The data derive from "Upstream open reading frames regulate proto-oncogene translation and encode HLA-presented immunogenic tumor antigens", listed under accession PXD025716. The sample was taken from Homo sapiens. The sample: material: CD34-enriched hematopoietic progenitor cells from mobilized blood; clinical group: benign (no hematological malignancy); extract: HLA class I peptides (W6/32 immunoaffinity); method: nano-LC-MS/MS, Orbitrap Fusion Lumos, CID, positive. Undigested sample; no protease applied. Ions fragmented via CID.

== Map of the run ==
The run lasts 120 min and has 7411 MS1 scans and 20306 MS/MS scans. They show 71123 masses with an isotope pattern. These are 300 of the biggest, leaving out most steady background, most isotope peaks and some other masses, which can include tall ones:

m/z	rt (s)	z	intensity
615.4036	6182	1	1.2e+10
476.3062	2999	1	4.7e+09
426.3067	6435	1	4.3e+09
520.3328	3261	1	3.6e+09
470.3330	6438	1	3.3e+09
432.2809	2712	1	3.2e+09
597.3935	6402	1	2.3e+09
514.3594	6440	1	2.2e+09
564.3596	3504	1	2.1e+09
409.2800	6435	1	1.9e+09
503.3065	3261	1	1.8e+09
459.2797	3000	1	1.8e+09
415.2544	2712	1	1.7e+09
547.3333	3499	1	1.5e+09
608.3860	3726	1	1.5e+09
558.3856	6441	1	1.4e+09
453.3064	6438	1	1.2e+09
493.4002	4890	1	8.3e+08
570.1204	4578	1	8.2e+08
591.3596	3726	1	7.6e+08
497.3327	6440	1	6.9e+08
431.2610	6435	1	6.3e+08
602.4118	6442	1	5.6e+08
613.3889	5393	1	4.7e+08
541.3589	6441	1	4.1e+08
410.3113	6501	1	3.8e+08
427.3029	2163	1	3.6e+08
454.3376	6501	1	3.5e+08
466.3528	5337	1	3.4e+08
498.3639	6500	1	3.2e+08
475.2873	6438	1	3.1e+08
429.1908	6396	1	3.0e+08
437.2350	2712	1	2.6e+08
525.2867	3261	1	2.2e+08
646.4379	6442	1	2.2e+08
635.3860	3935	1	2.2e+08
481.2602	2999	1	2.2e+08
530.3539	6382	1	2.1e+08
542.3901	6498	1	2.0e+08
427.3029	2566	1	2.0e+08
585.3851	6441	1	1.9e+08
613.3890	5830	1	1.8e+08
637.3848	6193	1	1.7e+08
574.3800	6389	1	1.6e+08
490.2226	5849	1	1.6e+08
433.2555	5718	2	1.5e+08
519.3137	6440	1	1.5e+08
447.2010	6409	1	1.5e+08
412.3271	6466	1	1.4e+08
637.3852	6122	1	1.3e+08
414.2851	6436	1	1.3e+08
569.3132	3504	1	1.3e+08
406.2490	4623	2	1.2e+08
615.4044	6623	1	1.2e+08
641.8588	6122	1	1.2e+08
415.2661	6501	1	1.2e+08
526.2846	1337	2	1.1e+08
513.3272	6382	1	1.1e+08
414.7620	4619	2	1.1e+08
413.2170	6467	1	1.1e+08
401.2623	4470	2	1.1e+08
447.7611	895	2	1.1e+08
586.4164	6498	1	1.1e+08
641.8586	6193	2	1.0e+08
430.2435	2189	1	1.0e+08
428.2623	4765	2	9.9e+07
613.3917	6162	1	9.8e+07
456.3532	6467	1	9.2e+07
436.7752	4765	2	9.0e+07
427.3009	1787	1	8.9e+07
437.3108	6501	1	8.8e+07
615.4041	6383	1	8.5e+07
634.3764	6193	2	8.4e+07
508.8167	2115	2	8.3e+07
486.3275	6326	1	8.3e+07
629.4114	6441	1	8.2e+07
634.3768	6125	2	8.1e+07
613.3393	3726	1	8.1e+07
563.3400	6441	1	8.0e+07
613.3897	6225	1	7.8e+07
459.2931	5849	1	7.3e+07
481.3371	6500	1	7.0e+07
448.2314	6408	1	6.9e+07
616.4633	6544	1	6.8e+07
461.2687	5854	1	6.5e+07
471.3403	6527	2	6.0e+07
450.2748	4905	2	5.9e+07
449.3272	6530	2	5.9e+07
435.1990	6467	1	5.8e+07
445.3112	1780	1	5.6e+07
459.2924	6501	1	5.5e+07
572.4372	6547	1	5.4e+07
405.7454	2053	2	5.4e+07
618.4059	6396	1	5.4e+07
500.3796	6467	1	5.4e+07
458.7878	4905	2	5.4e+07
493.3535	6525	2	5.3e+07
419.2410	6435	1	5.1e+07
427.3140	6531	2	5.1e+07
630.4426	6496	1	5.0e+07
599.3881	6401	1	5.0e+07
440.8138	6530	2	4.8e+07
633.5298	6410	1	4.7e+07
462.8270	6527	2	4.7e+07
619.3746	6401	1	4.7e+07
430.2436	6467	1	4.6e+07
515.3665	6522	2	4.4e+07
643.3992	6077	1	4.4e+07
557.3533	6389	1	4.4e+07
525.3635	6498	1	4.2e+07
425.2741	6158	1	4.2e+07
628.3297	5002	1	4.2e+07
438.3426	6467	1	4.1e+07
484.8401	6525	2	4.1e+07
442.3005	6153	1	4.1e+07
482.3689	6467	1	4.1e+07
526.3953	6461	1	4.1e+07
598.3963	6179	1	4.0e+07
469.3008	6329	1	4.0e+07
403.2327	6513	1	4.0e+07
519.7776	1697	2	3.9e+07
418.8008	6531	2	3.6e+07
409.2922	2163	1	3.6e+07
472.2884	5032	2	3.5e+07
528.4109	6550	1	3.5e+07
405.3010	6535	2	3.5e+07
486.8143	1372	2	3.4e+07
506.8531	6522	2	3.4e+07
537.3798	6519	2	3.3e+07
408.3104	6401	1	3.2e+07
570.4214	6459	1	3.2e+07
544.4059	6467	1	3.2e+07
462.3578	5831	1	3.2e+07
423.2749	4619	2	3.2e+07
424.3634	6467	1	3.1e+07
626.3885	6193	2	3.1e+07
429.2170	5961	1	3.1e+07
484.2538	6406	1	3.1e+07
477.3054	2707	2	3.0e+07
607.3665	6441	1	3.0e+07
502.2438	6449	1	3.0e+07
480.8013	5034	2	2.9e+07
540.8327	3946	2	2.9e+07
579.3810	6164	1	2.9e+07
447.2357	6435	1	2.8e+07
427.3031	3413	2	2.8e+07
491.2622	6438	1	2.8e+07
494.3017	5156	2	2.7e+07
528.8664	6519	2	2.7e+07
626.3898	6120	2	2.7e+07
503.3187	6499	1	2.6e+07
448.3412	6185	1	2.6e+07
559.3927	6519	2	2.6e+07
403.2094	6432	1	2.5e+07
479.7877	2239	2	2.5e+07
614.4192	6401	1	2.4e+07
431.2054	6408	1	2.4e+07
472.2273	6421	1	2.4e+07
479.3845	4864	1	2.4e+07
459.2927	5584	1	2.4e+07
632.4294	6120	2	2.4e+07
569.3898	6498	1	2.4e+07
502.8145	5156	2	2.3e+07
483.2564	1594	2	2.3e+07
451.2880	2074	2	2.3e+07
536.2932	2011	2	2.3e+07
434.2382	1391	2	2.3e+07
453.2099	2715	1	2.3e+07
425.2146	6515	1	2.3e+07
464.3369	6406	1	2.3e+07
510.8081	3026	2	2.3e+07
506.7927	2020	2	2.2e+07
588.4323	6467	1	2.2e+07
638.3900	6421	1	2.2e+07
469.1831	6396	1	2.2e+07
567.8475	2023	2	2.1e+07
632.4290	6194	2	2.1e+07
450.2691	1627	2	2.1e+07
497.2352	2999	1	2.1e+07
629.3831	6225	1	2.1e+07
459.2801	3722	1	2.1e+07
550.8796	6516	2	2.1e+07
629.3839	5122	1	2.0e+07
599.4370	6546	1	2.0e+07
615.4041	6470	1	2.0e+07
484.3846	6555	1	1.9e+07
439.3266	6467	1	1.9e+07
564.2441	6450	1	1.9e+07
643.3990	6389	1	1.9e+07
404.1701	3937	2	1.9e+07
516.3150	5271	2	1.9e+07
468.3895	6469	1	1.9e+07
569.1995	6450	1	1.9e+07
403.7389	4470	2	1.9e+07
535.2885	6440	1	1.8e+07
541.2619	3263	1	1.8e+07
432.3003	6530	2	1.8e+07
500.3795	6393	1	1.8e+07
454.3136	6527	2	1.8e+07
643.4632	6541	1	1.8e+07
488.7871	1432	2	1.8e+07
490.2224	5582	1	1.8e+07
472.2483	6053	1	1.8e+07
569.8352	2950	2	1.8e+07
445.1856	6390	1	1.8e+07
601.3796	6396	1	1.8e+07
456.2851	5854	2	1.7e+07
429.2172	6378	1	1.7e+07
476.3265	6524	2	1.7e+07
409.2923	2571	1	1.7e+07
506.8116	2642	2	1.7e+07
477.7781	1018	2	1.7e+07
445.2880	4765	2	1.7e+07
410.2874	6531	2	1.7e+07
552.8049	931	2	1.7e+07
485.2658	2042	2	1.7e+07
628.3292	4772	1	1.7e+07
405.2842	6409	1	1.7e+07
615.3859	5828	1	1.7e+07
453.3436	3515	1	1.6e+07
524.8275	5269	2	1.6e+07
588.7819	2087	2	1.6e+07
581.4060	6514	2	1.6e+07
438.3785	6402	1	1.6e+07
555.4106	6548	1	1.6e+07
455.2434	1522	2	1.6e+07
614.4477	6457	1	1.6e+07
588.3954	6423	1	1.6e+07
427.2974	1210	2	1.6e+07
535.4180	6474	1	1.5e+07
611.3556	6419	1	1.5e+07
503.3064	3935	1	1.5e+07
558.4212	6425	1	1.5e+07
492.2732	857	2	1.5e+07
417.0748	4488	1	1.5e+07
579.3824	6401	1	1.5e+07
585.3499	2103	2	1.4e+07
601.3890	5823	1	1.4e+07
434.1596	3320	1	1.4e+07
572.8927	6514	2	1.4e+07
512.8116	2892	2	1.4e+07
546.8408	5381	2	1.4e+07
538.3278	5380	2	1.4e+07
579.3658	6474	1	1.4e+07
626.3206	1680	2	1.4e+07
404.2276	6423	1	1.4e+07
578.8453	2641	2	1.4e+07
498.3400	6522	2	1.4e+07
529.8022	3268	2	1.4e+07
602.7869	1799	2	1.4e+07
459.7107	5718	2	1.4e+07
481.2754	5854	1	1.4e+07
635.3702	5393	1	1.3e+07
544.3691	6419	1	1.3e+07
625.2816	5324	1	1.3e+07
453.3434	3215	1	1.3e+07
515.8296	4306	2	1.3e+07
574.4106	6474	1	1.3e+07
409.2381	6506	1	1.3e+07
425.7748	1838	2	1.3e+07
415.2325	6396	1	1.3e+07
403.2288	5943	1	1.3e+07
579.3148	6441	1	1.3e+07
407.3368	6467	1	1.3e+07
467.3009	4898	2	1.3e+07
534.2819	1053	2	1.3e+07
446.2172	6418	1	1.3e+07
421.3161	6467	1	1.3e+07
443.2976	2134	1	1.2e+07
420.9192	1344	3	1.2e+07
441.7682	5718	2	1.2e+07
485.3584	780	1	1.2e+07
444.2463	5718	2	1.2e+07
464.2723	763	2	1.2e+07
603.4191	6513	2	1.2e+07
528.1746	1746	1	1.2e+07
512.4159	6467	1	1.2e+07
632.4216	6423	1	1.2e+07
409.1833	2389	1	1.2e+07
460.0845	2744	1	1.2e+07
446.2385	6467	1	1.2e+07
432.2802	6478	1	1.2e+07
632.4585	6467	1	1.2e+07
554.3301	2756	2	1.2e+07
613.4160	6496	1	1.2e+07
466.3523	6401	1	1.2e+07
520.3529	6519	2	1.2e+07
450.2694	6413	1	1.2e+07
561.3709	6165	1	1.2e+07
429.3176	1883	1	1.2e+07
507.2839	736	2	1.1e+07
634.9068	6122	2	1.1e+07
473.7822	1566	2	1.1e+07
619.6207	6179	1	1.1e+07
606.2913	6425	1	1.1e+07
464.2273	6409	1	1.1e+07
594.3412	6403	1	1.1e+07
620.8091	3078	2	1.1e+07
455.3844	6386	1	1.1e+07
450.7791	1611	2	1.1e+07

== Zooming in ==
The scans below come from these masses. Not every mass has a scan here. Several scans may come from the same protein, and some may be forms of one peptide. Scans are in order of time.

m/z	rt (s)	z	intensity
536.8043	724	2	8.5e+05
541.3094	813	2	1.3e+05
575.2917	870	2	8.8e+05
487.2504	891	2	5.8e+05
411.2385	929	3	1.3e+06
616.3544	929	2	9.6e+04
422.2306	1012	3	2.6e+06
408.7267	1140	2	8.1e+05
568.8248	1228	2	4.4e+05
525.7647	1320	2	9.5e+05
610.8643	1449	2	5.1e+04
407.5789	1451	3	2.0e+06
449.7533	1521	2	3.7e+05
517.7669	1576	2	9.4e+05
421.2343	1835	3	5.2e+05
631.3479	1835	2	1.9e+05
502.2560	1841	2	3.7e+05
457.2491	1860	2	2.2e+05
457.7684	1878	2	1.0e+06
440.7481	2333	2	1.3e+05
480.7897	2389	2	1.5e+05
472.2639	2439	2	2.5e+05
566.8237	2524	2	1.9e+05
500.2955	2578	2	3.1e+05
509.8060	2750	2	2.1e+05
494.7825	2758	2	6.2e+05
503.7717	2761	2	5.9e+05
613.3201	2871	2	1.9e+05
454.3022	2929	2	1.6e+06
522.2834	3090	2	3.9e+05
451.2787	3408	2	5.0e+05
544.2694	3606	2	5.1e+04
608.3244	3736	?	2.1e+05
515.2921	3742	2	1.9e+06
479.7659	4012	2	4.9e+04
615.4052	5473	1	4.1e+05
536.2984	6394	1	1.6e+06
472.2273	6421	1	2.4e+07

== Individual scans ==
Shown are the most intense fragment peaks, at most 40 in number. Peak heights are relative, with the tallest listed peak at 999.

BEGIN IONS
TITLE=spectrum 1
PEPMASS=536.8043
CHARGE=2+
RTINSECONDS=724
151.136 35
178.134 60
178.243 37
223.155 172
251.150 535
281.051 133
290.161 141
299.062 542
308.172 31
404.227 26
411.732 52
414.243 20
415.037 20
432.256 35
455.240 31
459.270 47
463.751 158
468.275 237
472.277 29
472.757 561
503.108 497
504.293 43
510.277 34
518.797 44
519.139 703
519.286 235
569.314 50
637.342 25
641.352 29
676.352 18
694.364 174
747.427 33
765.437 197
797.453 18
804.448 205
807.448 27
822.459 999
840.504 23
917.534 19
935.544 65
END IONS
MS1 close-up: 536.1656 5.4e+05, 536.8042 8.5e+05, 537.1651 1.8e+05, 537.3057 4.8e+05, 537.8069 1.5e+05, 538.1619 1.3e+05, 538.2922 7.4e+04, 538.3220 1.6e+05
Ions assigned:
y3 432.256
y4 569.314
y6 765.437
y7 822.459
y7²⁺ 411.732
y8 935.544
y8²⁺ 468.275
b2 251.150
b3 308.172
b5 504.293
b6 641.352
b7 797.453
b8²⁺ 463.751
y3-H2O 414.243
y6-H2O 747.427
y7-H2O 804.448
y8-H2O 917.534
y8-H2O²⁺ 459.270
b3-H2O 290.161
b8-NH3²⁺ 455.240
a2 223.155
Proposed peptides:
1. HLGPVHREK, probability 0.99

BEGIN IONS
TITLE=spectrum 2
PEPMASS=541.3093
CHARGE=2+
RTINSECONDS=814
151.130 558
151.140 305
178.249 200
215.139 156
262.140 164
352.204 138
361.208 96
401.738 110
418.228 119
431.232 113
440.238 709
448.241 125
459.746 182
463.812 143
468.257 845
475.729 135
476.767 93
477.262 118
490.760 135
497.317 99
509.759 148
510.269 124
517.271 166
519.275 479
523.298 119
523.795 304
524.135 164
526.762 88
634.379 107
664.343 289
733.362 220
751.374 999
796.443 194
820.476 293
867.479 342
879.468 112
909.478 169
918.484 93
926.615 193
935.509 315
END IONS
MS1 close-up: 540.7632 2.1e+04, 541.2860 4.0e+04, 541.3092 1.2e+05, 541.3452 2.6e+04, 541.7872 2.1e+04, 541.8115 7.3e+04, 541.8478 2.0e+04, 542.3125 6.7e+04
Ions assigned:
y2 262.140
y3 361.208
y4 448.241
b4 497.317
b5 634.379
b7 820.476
b8 935.509
b8²⁺ 468.257
b6-H2O²⁺ 352.204
b7-H2O²⁺ 401.738
b8-NH3 918.484
b8-NH3²⁺ 459.746
Proposed peptides:
1. RILNHSVDK, probability 0.60
2. RIINHSVDK, probability 0.35

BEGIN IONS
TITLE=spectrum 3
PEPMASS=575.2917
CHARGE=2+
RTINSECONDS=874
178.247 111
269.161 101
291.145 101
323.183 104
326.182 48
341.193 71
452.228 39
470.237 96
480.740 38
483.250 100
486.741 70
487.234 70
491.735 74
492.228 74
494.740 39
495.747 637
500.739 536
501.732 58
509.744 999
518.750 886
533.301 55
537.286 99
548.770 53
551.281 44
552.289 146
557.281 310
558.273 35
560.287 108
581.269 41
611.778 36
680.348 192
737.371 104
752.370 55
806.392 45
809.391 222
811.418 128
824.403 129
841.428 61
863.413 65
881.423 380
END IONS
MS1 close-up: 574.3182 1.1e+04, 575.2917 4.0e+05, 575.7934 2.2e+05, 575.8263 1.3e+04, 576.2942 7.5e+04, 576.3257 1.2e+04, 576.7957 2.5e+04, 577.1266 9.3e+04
Ions assigned:
y2 269.161
y3 326.182
y5 470.237
y8 752.370
y9 809.391
y10²⁺ 483.250
b3 341.193
b6 552.289
b7 680.348
b8 737.371
b9 824.403
b10 881.423
b11²⁺ 509.744
y5-H2O 452.228
y6-NH3 581.269
b3-H2O 323.183
b9-H2O 806.392
b10-H2O 863.413
b11-H2O²⁺ 500.739
Proposed peptides:
1. SPRGPGQGSGHL, probability 0.99

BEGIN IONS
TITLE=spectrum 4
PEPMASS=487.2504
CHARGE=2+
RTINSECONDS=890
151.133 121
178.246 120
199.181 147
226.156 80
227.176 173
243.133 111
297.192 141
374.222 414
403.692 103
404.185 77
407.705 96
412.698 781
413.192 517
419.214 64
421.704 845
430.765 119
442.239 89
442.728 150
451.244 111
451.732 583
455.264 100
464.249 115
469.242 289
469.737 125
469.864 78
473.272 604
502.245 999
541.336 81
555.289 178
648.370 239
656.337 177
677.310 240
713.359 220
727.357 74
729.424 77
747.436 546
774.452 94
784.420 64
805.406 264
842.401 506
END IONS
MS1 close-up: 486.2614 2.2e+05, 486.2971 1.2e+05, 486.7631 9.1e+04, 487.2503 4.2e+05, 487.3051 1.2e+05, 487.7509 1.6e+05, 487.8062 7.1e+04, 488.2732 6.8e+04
Ions assigned:
y4 419.214
y7 677.310
y8 805.406
y9²⁺ 451.732
b3 297.192
b6 555.289
b7 656.337
b8 713.359
b9 842.401
b9²⁺ 421.704
y2-H2O 243.133
y9-H2O²⁺ 442.728
b9-H2O²⁺ 412.698
b9-NH3²⁺ 413.192
internal PK 226.156
Proposed peptides:
1. APKSGNTGEL, probability 0.99

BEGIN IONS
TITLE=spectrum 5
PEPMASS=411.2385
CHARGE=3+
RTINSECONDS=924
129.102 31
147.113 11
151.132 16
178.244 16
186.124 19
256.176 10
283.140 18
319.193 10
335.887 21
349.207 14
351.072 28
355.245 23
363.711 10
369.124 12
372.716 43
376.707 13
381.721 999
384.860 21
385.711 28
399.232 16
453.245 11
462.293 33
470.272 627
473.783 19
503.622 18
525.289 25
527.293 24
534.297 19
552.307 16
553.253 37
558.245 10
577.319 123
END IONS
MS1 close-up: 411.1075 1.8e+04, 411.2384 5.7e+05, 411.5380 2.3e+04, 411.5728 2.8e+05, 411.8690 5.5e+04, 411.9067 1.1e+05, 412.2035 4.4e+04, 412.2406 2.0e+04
Ions assigned:
y1 147.113
y3 349.207
y4 462.293
y5 577.319
y7²⁺ 381.721
b2 256.176
b3 355.245
b4 470.272
b5 527.293
b7²⁺ 385.711
y1-H2O 129.102
y7-H2O²⁺ 372.716
b4-NH3 453.245
b6-H2O²⁺ 319.193
b7-H2O²⁺ 376.707
b10-H2O²⁺ 534.297
internal GK 186.124
Proposed peptides:
1. RVVDGKDLTTK, probability 0.99

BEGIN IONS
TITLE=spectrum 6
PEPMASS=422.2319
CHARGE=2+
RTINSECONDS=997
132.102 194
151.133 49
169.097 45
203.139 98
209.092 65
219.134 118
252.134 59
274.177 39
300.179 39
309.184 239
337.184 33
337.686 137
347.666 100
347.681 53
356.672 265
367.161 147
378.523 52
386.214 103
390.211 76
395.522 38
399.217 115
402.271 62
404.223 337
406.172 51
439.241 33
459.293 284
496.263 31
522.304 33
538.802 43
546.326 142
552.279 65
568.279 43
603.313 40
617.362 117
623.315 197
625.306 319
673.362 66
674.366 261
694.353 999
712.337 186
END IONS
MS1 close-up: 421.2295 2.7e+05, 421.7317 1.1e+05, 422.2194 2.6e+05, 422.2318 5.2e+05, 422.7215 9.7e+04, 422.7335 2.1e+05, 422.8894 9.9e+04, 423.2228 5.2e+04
Ions assigned:
y1 132.102
y2 203.139
y3 274.177
y4 402.271
y5 459.293
y6 546.326
y7 617.362
y7²⁺ 309.184
y7-H2O²⁺ 300.179
b2-H2O 209.092
b4-H2O 367.161
b6-H2O 552.279
b7-H2O 623.315
b8-H2O 694.353
b8-H2O²⁺ 347.681
internal PA 169.097
Proposed peptides:
1. EPASGKAAL, probability 0.99

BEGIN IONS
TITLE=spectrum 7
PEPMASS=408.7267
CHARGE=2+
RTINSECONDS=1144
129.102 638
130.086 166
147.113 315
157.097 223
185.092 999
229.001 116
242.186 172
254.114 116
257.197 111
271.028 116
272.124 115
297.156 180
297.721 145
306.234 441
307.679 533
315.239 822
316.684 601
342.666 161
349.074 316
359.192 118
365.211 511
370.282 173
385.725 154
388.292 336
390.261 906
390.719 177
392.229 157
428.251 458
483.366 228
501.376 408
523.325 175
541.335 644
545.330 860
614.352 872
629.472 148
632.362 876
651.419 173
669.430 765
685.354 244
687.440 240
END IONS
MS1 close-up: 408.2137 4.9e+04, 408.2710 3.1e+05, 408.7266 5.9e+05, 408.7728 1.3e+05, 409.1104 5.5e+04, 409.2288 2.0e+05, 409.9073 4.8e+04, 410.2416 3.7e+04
Ions assigned:
y5 545.330
y6 632.362
y6²⁺ 316.684
y7²⁺ 365.211
b2 185.092
b3 272.124
b7 685.354
y6-H2O 614.352
y6-H2O²⁺ 307.679
b3-H2O 254.114
a2 157.097
Proposed peptides:
1. SPSPKTSL, probability 0.90

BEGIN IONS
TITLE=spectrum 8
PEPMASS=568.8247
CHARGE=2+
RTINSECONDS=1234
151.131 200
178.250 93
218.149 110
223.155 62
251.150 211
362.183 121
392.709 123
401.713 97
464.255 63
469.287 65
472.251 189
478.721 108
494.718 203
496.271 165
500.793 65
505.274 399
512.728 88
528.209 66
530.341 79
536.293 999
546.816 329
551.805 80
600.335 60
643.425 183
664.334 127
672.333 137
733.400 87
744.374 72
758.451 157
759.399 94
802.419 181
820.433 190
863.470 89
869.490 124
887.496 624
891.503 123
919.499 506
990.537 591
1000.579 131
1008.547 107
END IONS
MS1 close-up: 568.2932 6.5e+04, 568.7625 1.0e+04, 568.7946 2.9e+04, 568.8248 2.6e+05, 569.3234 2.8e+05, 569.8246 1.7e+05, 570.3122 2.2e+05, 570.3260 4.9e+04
Ions assigned:
y2 218.149
b4 469.287
b6 733.400
b7 820.433
b8 919.499
b9 990.537
b7-H2O 802.419
b7-H2O²⁺ 401.713
a8 891.503
Proposed peptides:
1. RLQAYTSVAK, probability 0.99

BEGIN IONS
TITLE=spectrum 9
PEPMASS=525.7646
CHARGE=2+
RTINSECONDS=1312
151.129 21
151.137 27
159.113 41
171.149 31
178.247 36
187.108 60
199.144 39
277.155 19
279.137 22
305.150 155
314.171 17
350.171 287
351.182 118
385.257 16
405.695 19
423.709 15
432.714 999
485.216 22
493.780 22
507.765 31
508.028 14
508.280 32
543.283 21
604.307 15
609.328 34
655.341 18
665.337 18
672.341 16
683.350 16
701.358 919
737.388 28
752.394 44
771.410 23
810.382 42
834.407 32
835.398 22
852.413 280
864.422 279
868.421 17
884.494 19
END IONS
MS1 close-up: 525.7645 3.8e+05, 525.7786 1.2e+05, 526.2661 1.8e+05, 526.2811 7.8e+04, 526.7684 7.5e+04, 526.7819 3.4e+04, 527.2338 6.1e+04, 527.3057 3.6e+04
Ions assigned:
y5 604.307
y6 701.358
y6²⁺ 351.182
y7 864.422
y7²⁺ 432.714
b2 187.108
b3 350.171
y6-H2O 683.350
y7-H2O²⁺ 423.709
a2 159.113
Proposed peptides:
1. SVYPEATQR, probability 0.90

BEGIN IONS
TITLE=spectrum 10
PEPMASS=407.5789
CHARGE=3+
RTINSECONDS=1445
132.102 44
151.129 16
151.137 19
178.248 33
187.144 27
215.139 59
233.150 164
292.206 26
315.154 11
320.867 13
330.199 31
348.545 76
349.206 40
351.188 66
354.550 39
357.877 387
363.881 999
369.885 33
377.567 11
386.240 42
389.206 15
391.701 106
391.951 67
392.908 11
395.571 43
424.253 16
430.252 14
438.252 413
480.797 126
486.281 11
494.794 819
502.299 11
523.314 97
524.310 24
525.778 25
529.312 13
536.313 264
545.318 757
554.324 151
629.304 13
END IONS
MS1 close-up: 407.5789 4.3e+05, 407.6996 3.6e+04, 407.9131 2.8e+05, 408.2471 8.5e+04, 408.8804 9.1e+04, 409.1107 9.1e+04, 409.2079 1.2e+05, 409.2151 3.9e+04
Ions assigned:
y1 132.102
y2 233.150
y10³⁺ 369.885
b8²⁺ 438.252
b9²⁺ 494.794
b10²⁺ 545.318
y2-H2O 215.139
b9-NH3²⁺ 486.281
Proposed peptides:
1. LPRGSRAHITL, probability 0.90

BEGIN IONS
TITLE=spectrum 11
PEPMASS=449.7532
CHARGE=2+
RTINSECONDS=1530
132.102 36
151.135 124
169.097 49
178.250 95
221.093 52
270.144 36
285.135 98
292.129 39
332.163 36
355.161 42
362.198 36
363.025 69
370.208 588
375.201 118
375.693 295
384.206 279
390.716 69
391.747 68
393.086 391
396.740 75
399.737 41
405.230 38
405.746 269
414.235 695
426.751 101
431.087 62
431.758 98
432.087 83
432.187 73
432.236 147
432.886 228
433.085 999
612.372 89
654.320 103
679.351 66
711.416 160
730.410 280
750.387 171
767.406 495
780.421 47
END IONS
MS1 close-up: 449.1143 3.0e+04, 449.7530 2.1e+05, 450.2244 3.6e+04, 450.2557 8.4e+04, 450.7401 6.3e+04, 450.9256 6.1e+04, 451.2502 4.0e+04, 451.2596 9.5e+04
Ions assigned:
y1 132.102
y7 730.410
y8²⁺ 414.235
b2 169.097
b4 355.161
b7 654.320
b8 767.406
b8²⁺ 384.206
y8-H2O²⁺ 405.230
b8-H2O²⁺ 375.201
b8-NH3²⁺ 375.693
Proposed peptides:
1. APGEKGNIL, probability 0.99

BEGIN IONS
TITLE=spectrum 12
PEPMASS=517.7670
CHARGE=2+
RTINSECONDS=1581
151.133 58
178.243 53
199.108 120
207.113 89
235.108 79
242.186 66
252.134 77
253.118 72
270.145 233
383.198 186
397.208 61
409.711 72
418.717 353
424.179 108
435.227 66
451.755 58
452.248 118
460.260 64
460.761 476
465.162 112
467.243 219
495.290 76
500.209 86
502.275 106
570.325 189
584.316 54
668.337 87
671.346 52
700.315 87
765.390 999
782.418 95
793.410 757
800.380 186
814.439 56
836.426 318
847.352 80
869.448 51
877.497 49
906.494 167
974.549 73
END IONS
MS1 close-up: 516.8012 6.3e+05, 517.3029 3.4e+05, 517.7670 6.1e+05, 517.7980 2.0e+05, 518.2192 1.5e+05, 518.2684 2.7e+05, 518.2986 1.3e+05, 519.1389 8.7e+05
Ions assigned:
y2 253.118
y6 668.337
y7 765.390
y7²⁺ 383.198
y8 836.426
y8²⁺ 418.717
y9²⁺ 467.243
b2 199.108
b3 270.145
b8 782.418
b9 869.448
b9²⁺ 435.227
y2-H2O 235.108
y8-H2O²⁺ 409.711
b3-H2O 252.134
Proposed peptides:
1. TPAPSRTASF, probability 0.99

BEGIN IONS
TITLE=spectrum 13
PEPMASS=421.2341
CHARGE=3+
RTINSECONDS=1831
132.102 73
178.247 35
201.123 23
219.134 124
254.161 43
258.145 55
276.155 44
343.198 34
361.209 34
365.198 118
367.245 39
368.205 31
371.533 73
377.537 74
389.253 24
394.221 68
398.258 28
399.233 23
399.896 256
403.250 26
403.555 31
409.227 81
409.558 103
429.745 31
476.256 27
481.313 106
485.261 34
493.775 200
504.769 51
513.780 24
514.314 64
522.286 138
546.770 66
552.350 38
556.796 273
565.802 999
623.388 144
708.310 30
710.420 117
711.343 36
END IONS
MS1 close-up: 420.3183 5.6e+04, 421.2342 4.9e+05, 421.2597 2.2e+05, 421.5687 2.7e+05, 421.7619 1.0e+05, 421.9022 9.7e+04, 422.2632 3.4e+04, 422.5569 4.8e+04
Ions assigned:
y1 132.102
y2 219.134
y3 276.155
y9²⁺ 504.769
b2 254.161
b3 367.245
b4 514.314
b7²⁺ 429.745
b8²⁺ 493.775
b9²⁺ 522.286
b10²⁺ 565.802
y2-H2O 201.123
y3-H2O 258.145
b8-NH3²⁺ 485.261
b10-H2O²⁺ 556.796
internal IFK 389.253
Proposed peptides:
1. RPIFKDTQGSL, probability 0.99

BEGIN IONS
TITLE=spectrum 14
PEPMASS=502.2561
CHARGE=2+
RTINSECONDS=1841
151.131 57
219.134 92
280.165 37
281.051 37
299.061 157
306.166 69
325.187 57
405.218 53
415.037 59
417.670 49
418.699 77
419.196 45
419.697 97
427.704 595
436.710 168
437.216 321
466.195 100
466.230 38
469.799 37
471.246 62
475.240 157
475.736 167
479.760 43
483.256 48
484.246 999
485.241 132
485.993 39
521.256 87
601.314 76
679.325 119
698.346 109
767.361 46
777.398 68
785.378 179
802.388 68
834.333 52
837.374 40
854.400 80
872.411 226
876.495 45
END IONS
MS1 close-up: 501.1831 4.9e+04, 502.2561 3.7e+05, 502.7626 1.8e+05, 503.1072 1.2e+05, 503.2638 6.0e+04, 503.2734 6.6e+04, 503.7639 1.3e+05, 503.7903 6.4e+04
Ions assigned:
y2 219.134
y3 306.166
y5 521.256
y7 679.325
b3 325.187
b5 483.256
b7 698.346
b8 785.378
b9 872.411
b5-NH3 466.230
b8-H2O 767.361
b9-H2O 854.400
Proposed peptides:
1. QPVSASQSSL, probability 0.99

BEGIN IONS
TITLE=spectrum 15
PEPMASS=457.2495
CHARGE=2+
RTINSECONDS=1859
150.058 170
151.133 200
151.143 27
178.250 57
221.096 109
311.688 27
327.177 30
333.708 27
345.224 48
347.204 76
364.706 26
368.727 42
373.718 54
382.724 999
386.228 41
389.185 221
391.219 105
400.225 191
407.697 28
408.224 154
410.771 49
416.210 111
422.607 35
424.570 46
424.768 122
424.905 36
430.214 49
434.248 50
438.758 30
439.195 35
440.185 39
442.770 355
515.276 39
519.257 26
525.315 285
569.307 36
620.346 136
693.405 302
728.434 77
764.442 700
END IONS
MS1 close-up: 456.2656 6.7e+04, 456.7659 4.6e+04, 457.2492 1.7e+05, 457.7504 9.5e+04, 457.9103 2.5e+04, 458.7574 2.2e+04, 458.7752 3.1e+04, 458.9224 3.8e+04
Ions assigned:
y1 150.058
y2 221.096
y4 389.185
b5 525.315
b6²⁺ 311.688
b7 693.405
b7²⁺ 347.204
b8 764.442
b8²⁺ 382.724
b8-H2O²⁺ 373.718
Proposed peptides:
1. APRSLPAAM, probability 0.95

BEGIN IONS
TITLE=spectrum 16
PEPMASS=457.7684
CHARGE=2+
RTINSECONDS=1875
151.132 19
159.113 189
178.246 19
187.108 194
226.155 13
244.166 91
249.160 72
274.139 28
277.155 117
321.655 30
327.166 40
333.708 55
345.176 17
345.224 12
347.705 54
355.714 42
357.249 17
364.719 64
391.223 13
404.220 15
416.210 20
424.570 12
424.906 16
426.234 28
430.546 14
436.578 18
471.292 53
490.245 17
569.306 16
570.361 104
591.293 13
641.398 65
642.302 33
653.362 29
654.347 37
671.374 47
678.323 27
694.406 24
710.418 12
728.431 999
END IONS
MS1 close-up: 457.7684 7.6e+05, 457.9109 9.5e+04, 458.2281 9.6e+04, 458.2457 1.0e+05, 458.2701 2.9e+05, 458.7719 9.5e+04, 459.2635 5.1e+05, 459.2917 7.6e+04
Ions assigned:
y2 244.166
y3 357.249
y4 471.292
y5 570.361
y6 641.398
y7 728.431
y7²⁺ 364.719
b2 187.108
b3 274.139
b4 345.176
b7 671.374
y2-H2O 226.155
y7-H2O 710.418
y7-H2O²⁺ 355.714
b4-H2O 327.166
b5-H2O 426.234
b7-H2O 653.362
b7-NH3 654.347
a2 159.113
Proposed peptides:
1. SVSAVNLPK, probability 0.99

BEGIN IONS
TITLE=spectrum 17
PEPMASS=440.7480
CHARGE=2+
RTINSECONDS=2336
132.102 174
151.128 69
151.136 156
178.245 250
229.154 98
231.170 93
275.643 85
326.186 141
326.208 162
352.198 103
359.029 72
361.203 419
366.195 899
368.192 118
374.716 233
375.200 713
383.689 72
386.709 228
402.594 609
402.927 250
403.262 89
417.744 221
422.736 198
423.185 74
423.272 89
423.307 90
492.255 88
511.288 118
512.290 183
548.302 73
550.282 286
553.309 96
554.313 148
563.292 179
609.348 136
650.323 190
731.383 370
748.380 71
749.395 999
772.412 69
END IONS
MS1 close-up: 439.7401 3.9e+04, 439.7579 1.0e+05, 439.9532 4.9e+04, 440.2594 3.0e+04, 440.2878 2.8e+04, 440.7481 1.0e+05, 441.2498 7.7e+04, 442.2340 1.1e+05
Ions assigned:
y1 132.102
y2 231.170
b5 492.255
b6 563.292
b7 650.323
b8 749.395
b8²⁺ 375.200
b8-H2O 731.383
b8-H2O²⁺ 366.195
Proposed peptides:
1. SPHGIASVL, probability 0.99

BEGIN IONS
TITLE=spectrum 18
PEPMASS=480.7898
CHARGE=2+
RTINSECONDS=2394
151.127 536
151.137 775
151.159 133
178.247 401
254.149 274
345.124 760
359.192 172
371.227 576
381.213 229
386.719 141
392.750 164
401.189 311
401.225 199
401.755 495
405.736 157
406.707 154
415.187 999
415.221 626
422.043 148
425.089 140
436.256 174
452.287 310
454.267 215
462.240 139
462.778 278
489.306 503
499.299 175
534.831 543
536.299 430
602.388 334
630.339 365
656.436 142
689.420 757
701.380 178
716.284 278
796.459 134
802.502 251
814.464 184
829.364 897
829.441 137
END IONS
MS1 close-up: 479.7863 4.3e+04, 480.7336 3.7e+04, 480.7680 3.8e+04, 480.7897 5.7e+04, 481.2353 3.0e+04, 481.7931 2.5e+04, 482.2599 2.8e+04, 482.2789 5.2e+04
Ions assigned:
y4 489.306
y5 602.388
y6 689.420
y7 802.502
y7²⁺ 401.755
b4 359.192
b8 814.464
y3-NH3 371.227
y7-H2O²⁺ 392.750
b3-H2O 254.149
b5-H2O 454.267
b8-H2O 796.459
Proposed peptides:
1. ASLSLTLQK, probability 0.98

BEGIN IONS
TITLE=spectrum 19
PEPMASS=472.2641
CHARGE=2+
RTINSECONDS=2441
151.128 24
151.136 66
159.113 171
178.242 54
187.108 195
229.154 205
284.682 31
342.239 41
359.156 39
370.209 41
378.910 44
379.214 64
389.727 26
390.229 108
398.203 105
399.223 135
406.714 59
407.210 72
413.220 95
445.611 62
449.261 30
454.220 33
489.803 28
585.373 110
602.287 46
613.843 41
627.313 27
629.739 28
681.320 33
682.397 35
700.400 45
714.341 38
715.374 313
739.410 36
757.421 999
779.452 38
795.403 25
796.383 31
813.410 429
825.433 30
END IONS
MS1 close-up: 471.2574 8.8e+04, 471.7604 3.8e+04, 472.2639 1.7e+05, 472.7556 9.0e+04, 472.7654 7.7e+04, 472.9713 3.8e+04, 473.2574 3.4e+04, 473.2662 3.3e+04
Ions assigned:
y2 229.154
y3 342.239
y5 585.373
y6 700.400
y7 757.421
y7²⁺ 379.214
b2 187.108
b4 359.156
b6 602.287
b7 715.374
b8²⁺ 406.714
y7-H2O 739.410
y7-H2O²⁺ 370.209
b8-NH3 795.403
b8-NH3²⁺ 398.203
a2 159.113
Proposed peptides:
1. SVGDSRLPL, probability 0.99

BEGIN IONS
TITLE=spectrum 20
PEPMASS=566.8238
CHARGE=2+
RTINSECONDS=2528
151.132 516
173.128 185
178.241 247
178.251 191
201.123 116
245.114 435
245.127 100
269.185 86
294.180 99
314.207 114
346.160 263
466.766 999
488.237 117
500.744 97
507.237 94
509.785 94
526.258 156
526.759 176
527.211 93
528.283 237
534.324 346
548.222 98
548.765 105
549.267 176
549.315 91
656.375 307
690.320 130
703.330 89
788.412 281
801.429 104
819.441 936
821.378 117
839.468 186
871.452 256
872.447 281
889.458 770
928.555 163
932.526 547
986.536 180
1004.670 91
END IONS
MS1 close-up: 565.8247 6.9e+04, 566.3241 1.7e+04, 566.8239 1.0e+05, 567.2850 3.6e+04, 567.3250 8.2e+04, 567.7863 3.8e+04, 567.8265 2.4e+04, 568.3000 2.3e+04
Ions assigned:
y2 294.180
y4 528.283
y5 656.375
y6 819.441
y7 932.526
y7²⁺ 466.766
b2 201.123
b3 314.207
b7 839.468
b8 986.536
a2 173.128
Proposed peptides:
1. SLLYKYAFK, probability 0.99

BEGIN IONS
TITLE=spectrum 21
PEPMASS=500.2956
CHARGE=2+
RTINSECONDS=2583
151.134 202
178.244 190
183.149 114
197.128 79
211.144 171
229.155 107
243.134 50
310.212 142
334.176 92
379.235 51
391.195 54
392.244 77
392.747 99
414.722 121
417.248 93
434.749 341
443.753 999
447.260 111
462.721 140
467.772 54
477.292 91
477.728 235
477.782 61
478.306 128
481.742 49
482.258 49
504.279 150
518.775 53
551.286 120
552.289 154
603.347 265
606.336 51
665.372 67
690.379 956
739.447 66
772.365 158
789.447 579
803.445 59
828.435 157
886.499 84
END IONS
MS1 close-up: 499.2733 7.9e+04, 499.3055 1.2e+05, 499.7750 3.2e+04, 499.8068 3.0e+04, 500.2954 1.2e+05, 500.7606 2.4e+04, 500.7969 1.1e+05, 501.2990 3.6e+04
Ions assigned:
y3 417.248
y4 504.279
y5 603.347
y6 690.379
y7 789.447
y8 886.499
y8²⁺ 443.753
b2 211.144
b3 310.212
b7 739.447
b8²⁺ 434.749
y2-H2O 243.134
b4-H2O 379.235
b5-H2O 478.306
a2 183.149
internal PV 197.128
Proposed peptides:
1. LPVSVSREL, probability 0.99

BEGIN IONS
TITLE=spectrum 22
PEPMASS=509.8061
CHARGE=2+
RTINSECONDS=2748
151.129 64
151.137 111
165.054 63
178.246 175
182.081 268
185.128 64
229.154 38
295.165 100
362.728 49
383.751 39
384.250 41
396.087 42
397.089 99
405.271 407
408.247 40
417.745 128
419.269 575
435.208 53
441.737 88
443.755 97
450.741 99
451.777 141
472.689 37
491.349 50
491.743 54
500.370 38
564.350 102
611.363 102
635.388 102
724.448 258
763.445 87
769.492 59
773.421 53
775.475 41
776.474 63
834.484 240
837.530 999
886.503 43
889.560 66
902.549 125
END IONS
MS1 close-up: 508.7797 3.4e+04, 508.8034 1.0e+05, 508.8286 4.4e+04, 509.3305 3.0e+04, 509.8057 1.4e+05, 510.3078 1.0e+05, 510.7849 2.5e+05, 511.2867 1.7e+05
Ions assigned:
y1 182.081
y2 295.165
y3 408.247
y4 564.350
y5 635.388
y6 763.445
y7 834.484
y7²⁺ 417.745
b2 185.128
b6 611.363
b7 724.448
b7²⁺ 362.728
b8 837.530
b8²⁺ 419.269
Proposed peptides:
1. ALAQARLLY, probability 0.99

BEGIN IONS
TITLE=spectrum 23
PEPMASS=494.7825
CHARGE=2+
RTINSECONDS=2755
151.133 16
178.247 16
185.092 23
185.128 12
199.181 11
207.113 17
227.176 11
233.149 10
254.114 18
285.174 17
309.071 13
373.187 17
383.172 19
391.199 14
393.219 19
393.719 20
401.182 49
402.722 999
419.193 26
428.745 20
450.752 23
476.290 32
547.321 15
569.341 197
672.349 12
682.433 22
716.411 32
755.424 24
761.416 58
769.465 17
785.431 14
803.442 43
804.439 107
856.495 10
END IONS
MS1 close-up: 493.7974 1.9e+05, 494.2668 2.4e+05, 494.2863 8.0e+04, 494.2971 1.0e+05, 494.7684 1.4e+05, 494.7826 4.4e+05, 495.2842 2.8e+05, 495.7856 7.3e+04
Ions assigned:
y7 804.439
y7²⁺ 402.722
b2 185.128
y7-H2O²⁺ 393.719
y8-NH3²⁺ 450.752
Proposed peptides:
1. AIPGFTINR, probability 0.25
2. another sequence or form, probability 0.75
Probably mixed in: SPSFPRPSL/2 at m/z 494.27, with b2 185.092, b4 419.193, y5 569.341, b6 672.349, y6 716.411, y7 803.442

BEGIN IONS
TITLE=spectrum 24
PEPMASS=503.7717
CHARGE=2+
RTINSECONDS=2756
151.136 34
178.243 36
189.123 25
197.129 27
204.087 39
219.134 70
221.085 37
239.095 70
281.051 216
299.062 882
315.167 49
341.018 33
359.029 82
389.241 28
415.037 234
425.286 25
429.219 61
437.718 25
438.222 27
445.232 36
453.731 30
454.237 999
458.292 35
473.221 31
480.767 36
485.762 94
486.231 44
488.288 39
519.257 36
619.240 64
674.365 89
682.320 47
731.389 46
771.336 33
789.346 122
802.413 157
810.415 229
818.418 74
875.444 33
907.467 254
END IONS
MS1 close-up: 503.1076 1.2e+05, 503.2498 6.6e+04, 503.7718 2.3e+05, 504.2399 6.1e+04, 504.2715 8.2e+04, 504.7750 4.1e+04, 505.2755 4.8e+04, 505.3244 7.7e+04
Ions assigned:
y2 189.123
y5 519.257
y6 682.320
y7 810.415
y8 907.467
y8²⁺ 454.237
b2 197.129
b4 488.288
b5 674.365
b6 731.389
b7 818.418
b8 875.444
b8²⁺ 438.222
y4-H2O 315.167
y8-H2O²⁺ 445.232
b8-H2O²⁺ 429.219
Proposed peptides:
1. VPKYWGSGL, probability 0.99

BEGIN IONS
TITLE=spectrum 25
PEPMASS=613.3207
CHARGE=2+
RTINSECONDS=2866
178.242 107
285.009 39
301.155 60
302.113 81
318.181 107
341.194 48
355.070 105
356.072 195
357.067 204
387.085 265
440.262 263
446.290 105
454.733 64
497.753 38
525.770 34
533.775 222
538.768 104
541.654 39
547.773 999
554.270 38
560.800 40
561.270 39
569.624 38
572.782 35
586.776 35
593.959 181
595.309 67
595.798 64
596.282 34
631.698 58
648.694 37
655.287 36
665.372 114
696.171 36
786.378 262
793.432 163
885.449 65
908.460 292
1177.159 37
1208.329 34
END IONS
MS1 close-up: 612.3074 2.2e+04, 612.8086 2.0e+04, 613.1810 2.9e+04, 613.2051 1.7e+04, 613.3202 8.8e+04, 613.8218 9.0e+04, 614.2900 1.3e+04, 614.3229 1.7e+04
Ions assigned:
y2 318.181
y4 561.270
y6 786.378
y7 885.449
b3 341.194
b4 440.262
b6 665.372
b7 793.432
b8 908.460
b8²⁺ 454.733
b9²⁺ 547.773
y9-H2O²⁺ 560.800
b9-H2O²⁺ 538.768
internal DW 302.113
internal PQQDW 655.287
Proposed peptides:
1. SPRVPQQDWL, probability 0.99

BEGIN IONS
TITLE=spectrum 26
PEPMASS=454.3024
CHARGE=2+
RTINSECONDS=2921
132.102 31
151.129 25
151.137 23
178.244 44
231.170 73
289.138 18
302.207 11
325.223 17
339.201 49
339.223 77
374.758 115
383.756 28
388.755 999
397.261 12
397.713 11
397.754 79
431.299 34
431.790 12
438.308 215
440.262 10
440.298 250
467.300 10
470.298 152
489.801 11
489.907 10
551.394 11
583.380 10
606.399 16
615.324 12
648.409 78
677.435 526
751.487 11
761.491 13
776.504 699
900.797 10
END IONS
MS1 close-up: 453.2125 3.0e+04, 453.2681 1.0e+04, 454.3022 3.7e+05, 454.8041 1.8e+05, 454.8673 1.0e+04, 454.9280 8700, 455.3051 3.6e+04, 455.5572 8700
Ions assigned:
y1 132.102
y2 231.170
y3 302.207
y5 470.298
y6 583.380
b3 325.223
b4 438.308
b6 606.399
b7 677.435
b7²⁺ 339.223
b8 776.504
b8²⁺ 388.755
internal PAAV 339.201
Proposed peptides:
1. KPVIPAAVL, probability 0.99

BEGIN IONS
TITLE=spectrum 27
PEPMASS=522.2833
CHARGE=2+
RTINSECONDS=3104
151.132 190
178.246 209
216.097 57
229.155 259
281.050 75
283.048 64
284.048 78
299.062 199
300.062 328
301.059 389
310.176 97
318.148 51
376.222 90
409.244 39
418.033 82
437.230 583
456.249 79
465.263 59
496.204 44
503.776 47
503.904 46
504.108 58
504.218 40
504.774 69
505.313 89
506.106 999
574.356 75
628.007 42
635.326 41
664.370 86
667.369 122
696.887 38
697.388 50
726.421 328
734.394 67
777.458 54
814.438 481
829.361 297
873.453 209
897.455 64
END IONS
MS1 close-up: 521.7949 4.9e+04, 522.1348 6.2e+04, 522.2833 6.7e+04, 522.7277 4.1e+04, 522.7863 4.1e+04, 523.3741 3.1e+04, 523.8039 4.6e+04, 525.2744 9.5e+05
Ions assigned:
y2 310.176
y3 409.244
y6 726.421
y7 873.453
y7²⁺ 437.230
b3 318.148
b6 635.326
b7 734.394
b8 897.455
internal IVY 376.222
Proposed peptides:
1. GLM(ox)GFIVYK, probability 0.99

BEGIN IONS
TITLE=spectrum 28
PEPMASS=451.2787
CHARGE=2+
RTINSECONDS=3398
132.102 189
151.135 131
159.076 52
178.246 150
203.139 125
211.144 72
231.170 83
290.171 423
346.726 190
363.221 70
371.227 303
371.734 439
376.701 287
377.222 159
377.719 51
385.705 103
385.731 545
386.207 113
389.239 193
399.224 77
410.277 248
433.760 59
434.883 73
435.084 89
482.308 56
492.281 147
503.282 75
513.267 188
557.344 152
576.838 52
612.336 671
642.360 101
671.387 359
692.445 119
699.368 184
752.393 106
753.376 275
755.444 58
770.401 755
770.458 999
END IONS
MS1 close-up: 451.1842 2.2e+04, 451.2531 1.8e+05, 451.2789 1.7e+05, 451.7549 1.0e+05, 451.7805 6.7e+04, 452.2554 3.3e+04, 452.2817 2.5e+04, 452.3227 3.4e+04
Ions assigned:
y1 132.102
y2 231.170
y4 492.281
b4 410.277
b5 557.344
b6 671.387
b7 770.458
b7²⁺ 385.731
b7-NH3²⁺ 377.222
internal PALFNV 642.360
Proposed peptides:
1. KPALFNVL, probability 0.99

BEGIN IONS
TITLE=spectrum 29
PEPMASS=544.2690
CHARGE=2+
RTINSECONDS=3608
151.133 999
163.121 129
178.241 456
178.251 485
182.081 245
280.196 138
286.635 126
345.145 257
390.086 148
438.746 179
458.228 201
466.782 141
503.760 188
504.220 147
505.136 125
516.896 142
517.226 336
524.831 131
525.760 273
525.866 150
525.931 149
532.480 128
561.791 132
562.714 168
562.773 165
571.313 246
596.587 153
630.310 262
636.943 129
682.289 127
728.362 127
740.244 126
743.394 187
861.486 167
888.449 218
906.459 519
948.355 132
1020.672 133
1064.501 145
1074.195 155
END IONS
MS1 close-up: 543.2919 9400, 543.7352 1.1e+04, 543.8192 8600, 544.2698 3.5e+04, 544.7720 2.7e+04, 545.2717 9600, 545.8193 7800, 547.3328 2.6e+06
Ions assigned:
y1 182.081
y2 345.145
y3 458.228
y4 571.313
b5 517.226
b6 630.310
b7 743.394
b8 906.459
b8-H2O 888.449
Proposed peptides:
1. SVDSQILYY, probability 0.99

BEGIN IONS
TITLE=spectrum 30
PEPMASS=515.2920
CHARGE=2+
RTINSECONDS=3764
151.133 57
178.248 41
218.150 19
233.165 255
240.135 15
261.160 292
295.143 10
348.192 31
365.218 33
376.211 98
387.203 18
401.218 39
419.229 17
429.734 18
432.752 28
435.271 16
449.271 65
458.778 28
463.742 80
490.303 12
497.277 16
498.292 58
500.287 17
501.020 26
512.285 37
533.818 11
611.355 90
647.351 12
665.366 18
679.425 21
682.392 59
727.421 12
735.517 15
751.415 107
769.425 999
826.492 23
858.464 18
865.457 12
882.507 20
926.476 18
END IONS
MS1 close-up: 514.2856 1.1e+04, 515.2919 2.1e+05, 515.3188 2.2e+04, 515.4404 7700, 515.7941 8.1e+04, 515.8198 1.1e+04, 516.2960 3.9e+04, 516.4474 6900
Ions assigned:
y2 218.150
y3 365.218
y4 512.285
y5 611.355
y6 682.392
y7 769.425
y8 882.507
b2 261.160
b3 348.192
b4 419.229
b6 665.366
y7-H2O 751.415
y7-H2O²⁺ 376.211
y8-H2O²⁺ 432.752
b4-H2O 401.218
b5-H2O 500.287
b6-H2O 647.351
b8-H2O 865.457
a2 233.165
internal FF 295.143
Proposed peptides:
1. FLSAVFFAK, probability 0.99

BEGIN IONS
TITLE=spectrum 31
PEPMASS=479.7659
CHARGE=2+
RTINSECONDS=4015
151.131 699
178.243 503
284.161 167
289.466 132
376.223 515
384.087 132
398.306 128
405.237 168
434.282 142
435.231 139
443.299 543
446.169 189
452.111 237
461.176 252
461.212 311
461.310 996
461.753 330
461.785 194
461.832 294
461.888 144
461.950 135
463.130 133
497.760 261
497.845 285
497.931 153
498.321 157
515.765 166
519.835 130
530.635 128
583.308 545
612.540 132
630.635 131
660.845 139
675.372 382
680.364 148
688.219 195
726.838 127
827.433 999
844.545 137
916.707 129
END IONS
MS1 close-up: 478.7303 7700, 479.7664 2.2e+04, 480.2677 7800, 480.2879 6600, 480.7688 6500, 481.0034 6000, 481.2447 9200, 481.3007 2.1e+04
Ions assigned:
y3 376.223
y6 675.372
b3 284.161
b6 583.308
b7 680.364
b8 827.433
Proposed peptides:
1. SPVPTTPFL, probability 0.98

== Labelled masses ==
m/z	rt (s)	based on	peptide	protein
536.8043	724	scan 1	HLGPVHREK	NCKAP1L
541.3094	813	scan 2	RILNHSVDK (I or L uncertain)	CHD4 (or a close relative)
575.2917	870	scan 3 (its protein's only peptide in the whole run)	SPRGPGQGSGHL	ACAP1 (rests on one peptide)
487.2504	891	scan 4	APKSGNTGEL	IFI16
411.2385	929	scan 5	RVVDGKDLTTK	FANCD2
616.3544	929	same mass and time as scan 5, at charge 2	RVVDGKDLTTK	FANCD2
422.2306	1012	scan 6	EPASGKAAL	EIF4ENIF1
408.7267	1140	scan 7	SPSPKTSL	IFI16
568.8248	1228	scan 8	RLQAYTSVAK	NCKAP1L
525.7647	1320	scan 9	SVYPEATQR	ERG
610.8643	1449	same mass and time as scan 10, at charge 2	LPRGSRAHITL	CNP
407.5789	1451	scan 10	LPRGSRAHITL	CNP
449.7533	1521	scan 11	APGEKGNIL	UBR4
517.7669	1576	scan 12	TPAPSRTASF	ACLY
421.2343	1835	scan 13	RPIFKDTQGSL	DOCK11
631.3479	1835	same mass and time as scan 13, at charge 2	RPIFKDTQGSL	DOCK11
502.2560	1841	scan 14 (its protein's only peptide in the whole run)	QPVSASQSSL	ZBTB44 (rests on one peptide)
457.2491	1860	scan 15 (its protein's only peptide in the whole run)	APRSLPAAM	RTL10 (rests on one peptide)
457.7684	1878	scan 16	SVSAVNLPK	MAP7D1
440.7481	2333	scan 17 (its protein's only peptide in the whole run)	SPHGIASVL	SERPINE2 (rests on one peptide)
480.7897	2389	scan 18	ASLSLTLQK	SUN2
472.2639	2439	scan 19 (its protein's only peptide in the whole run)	SVGDSRLPL	SETD3 (rests on one peptide)
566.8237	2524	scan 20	SLLYKYAFK	FANCD2
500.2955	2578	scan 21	LPVSVSREL	PRR14L
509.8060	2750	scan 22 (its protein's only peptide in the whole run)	ALAQARLLY	MRPL37 (rests on one peptide)
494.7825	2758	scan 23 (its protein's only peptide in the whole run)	AIPGFTINR (only a guess)	MTFP1, if the peptide is right (rests on one peptide)
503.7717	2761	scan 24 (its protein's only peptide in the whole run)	VPKYWGSGL	VRK1 (rests on one peptide)
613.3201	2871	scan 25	SPRVPQQDWL	ERG
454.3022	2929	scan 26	KPVIPAAVL	ETS2
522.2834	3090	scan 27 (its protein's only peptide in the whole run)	GLM(ox)GFIVYK	ATP5MJ (rests on one peptide)
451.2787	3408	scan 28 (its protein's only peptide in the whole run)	KPALFNVL	PBX1 (rests on one peptide)
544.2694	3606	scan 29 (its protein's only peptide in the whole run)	SVDSQILYY	PIGS (rests on one peptide)
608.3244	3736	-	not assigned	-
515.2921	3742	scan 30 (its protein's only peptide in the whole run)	FLSAVFFAK	MRPL33 (rests on one peptide)
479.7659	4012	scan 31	SPVPTTPFL	EIF4ENIF1
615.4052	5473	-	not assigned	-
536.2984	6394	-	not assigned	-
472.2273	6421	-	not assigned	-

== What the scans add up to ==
- Scans 1 and 8: 2 peptides of Nck-associated protein 1-like (NCKAP1L, P55160). These scans cover residues 73-81 and 491-500 of its 1127 residues.
- Scans 4 and 7: 2 peptides of Gamma-interferon-inducible protein 16 (IFI16, Q16666). These scans cover residues 166-173 and 741-750 of its 785 residues.
- Scans 5 and 20: 2 peptides of Fanconi anemia group D2 protein (FANCD2, Q9BXW9). These scans cover residues 185-195 and 455-463 of its 1451 residues.
- Scans 6 and 31: 2 peptides of Eukaryotic translation initiation factor 4E transporter (EIF4ENIF1, Q9NRA8). These scans cover residues 715-723 and 797-805 of its 985 residues.
- Scans 9 and 25: 2 peptides of Transcriptional regulator ERG (ERG, P11308). These scans cover residues 48-57 and 235-243 of its 479 residues.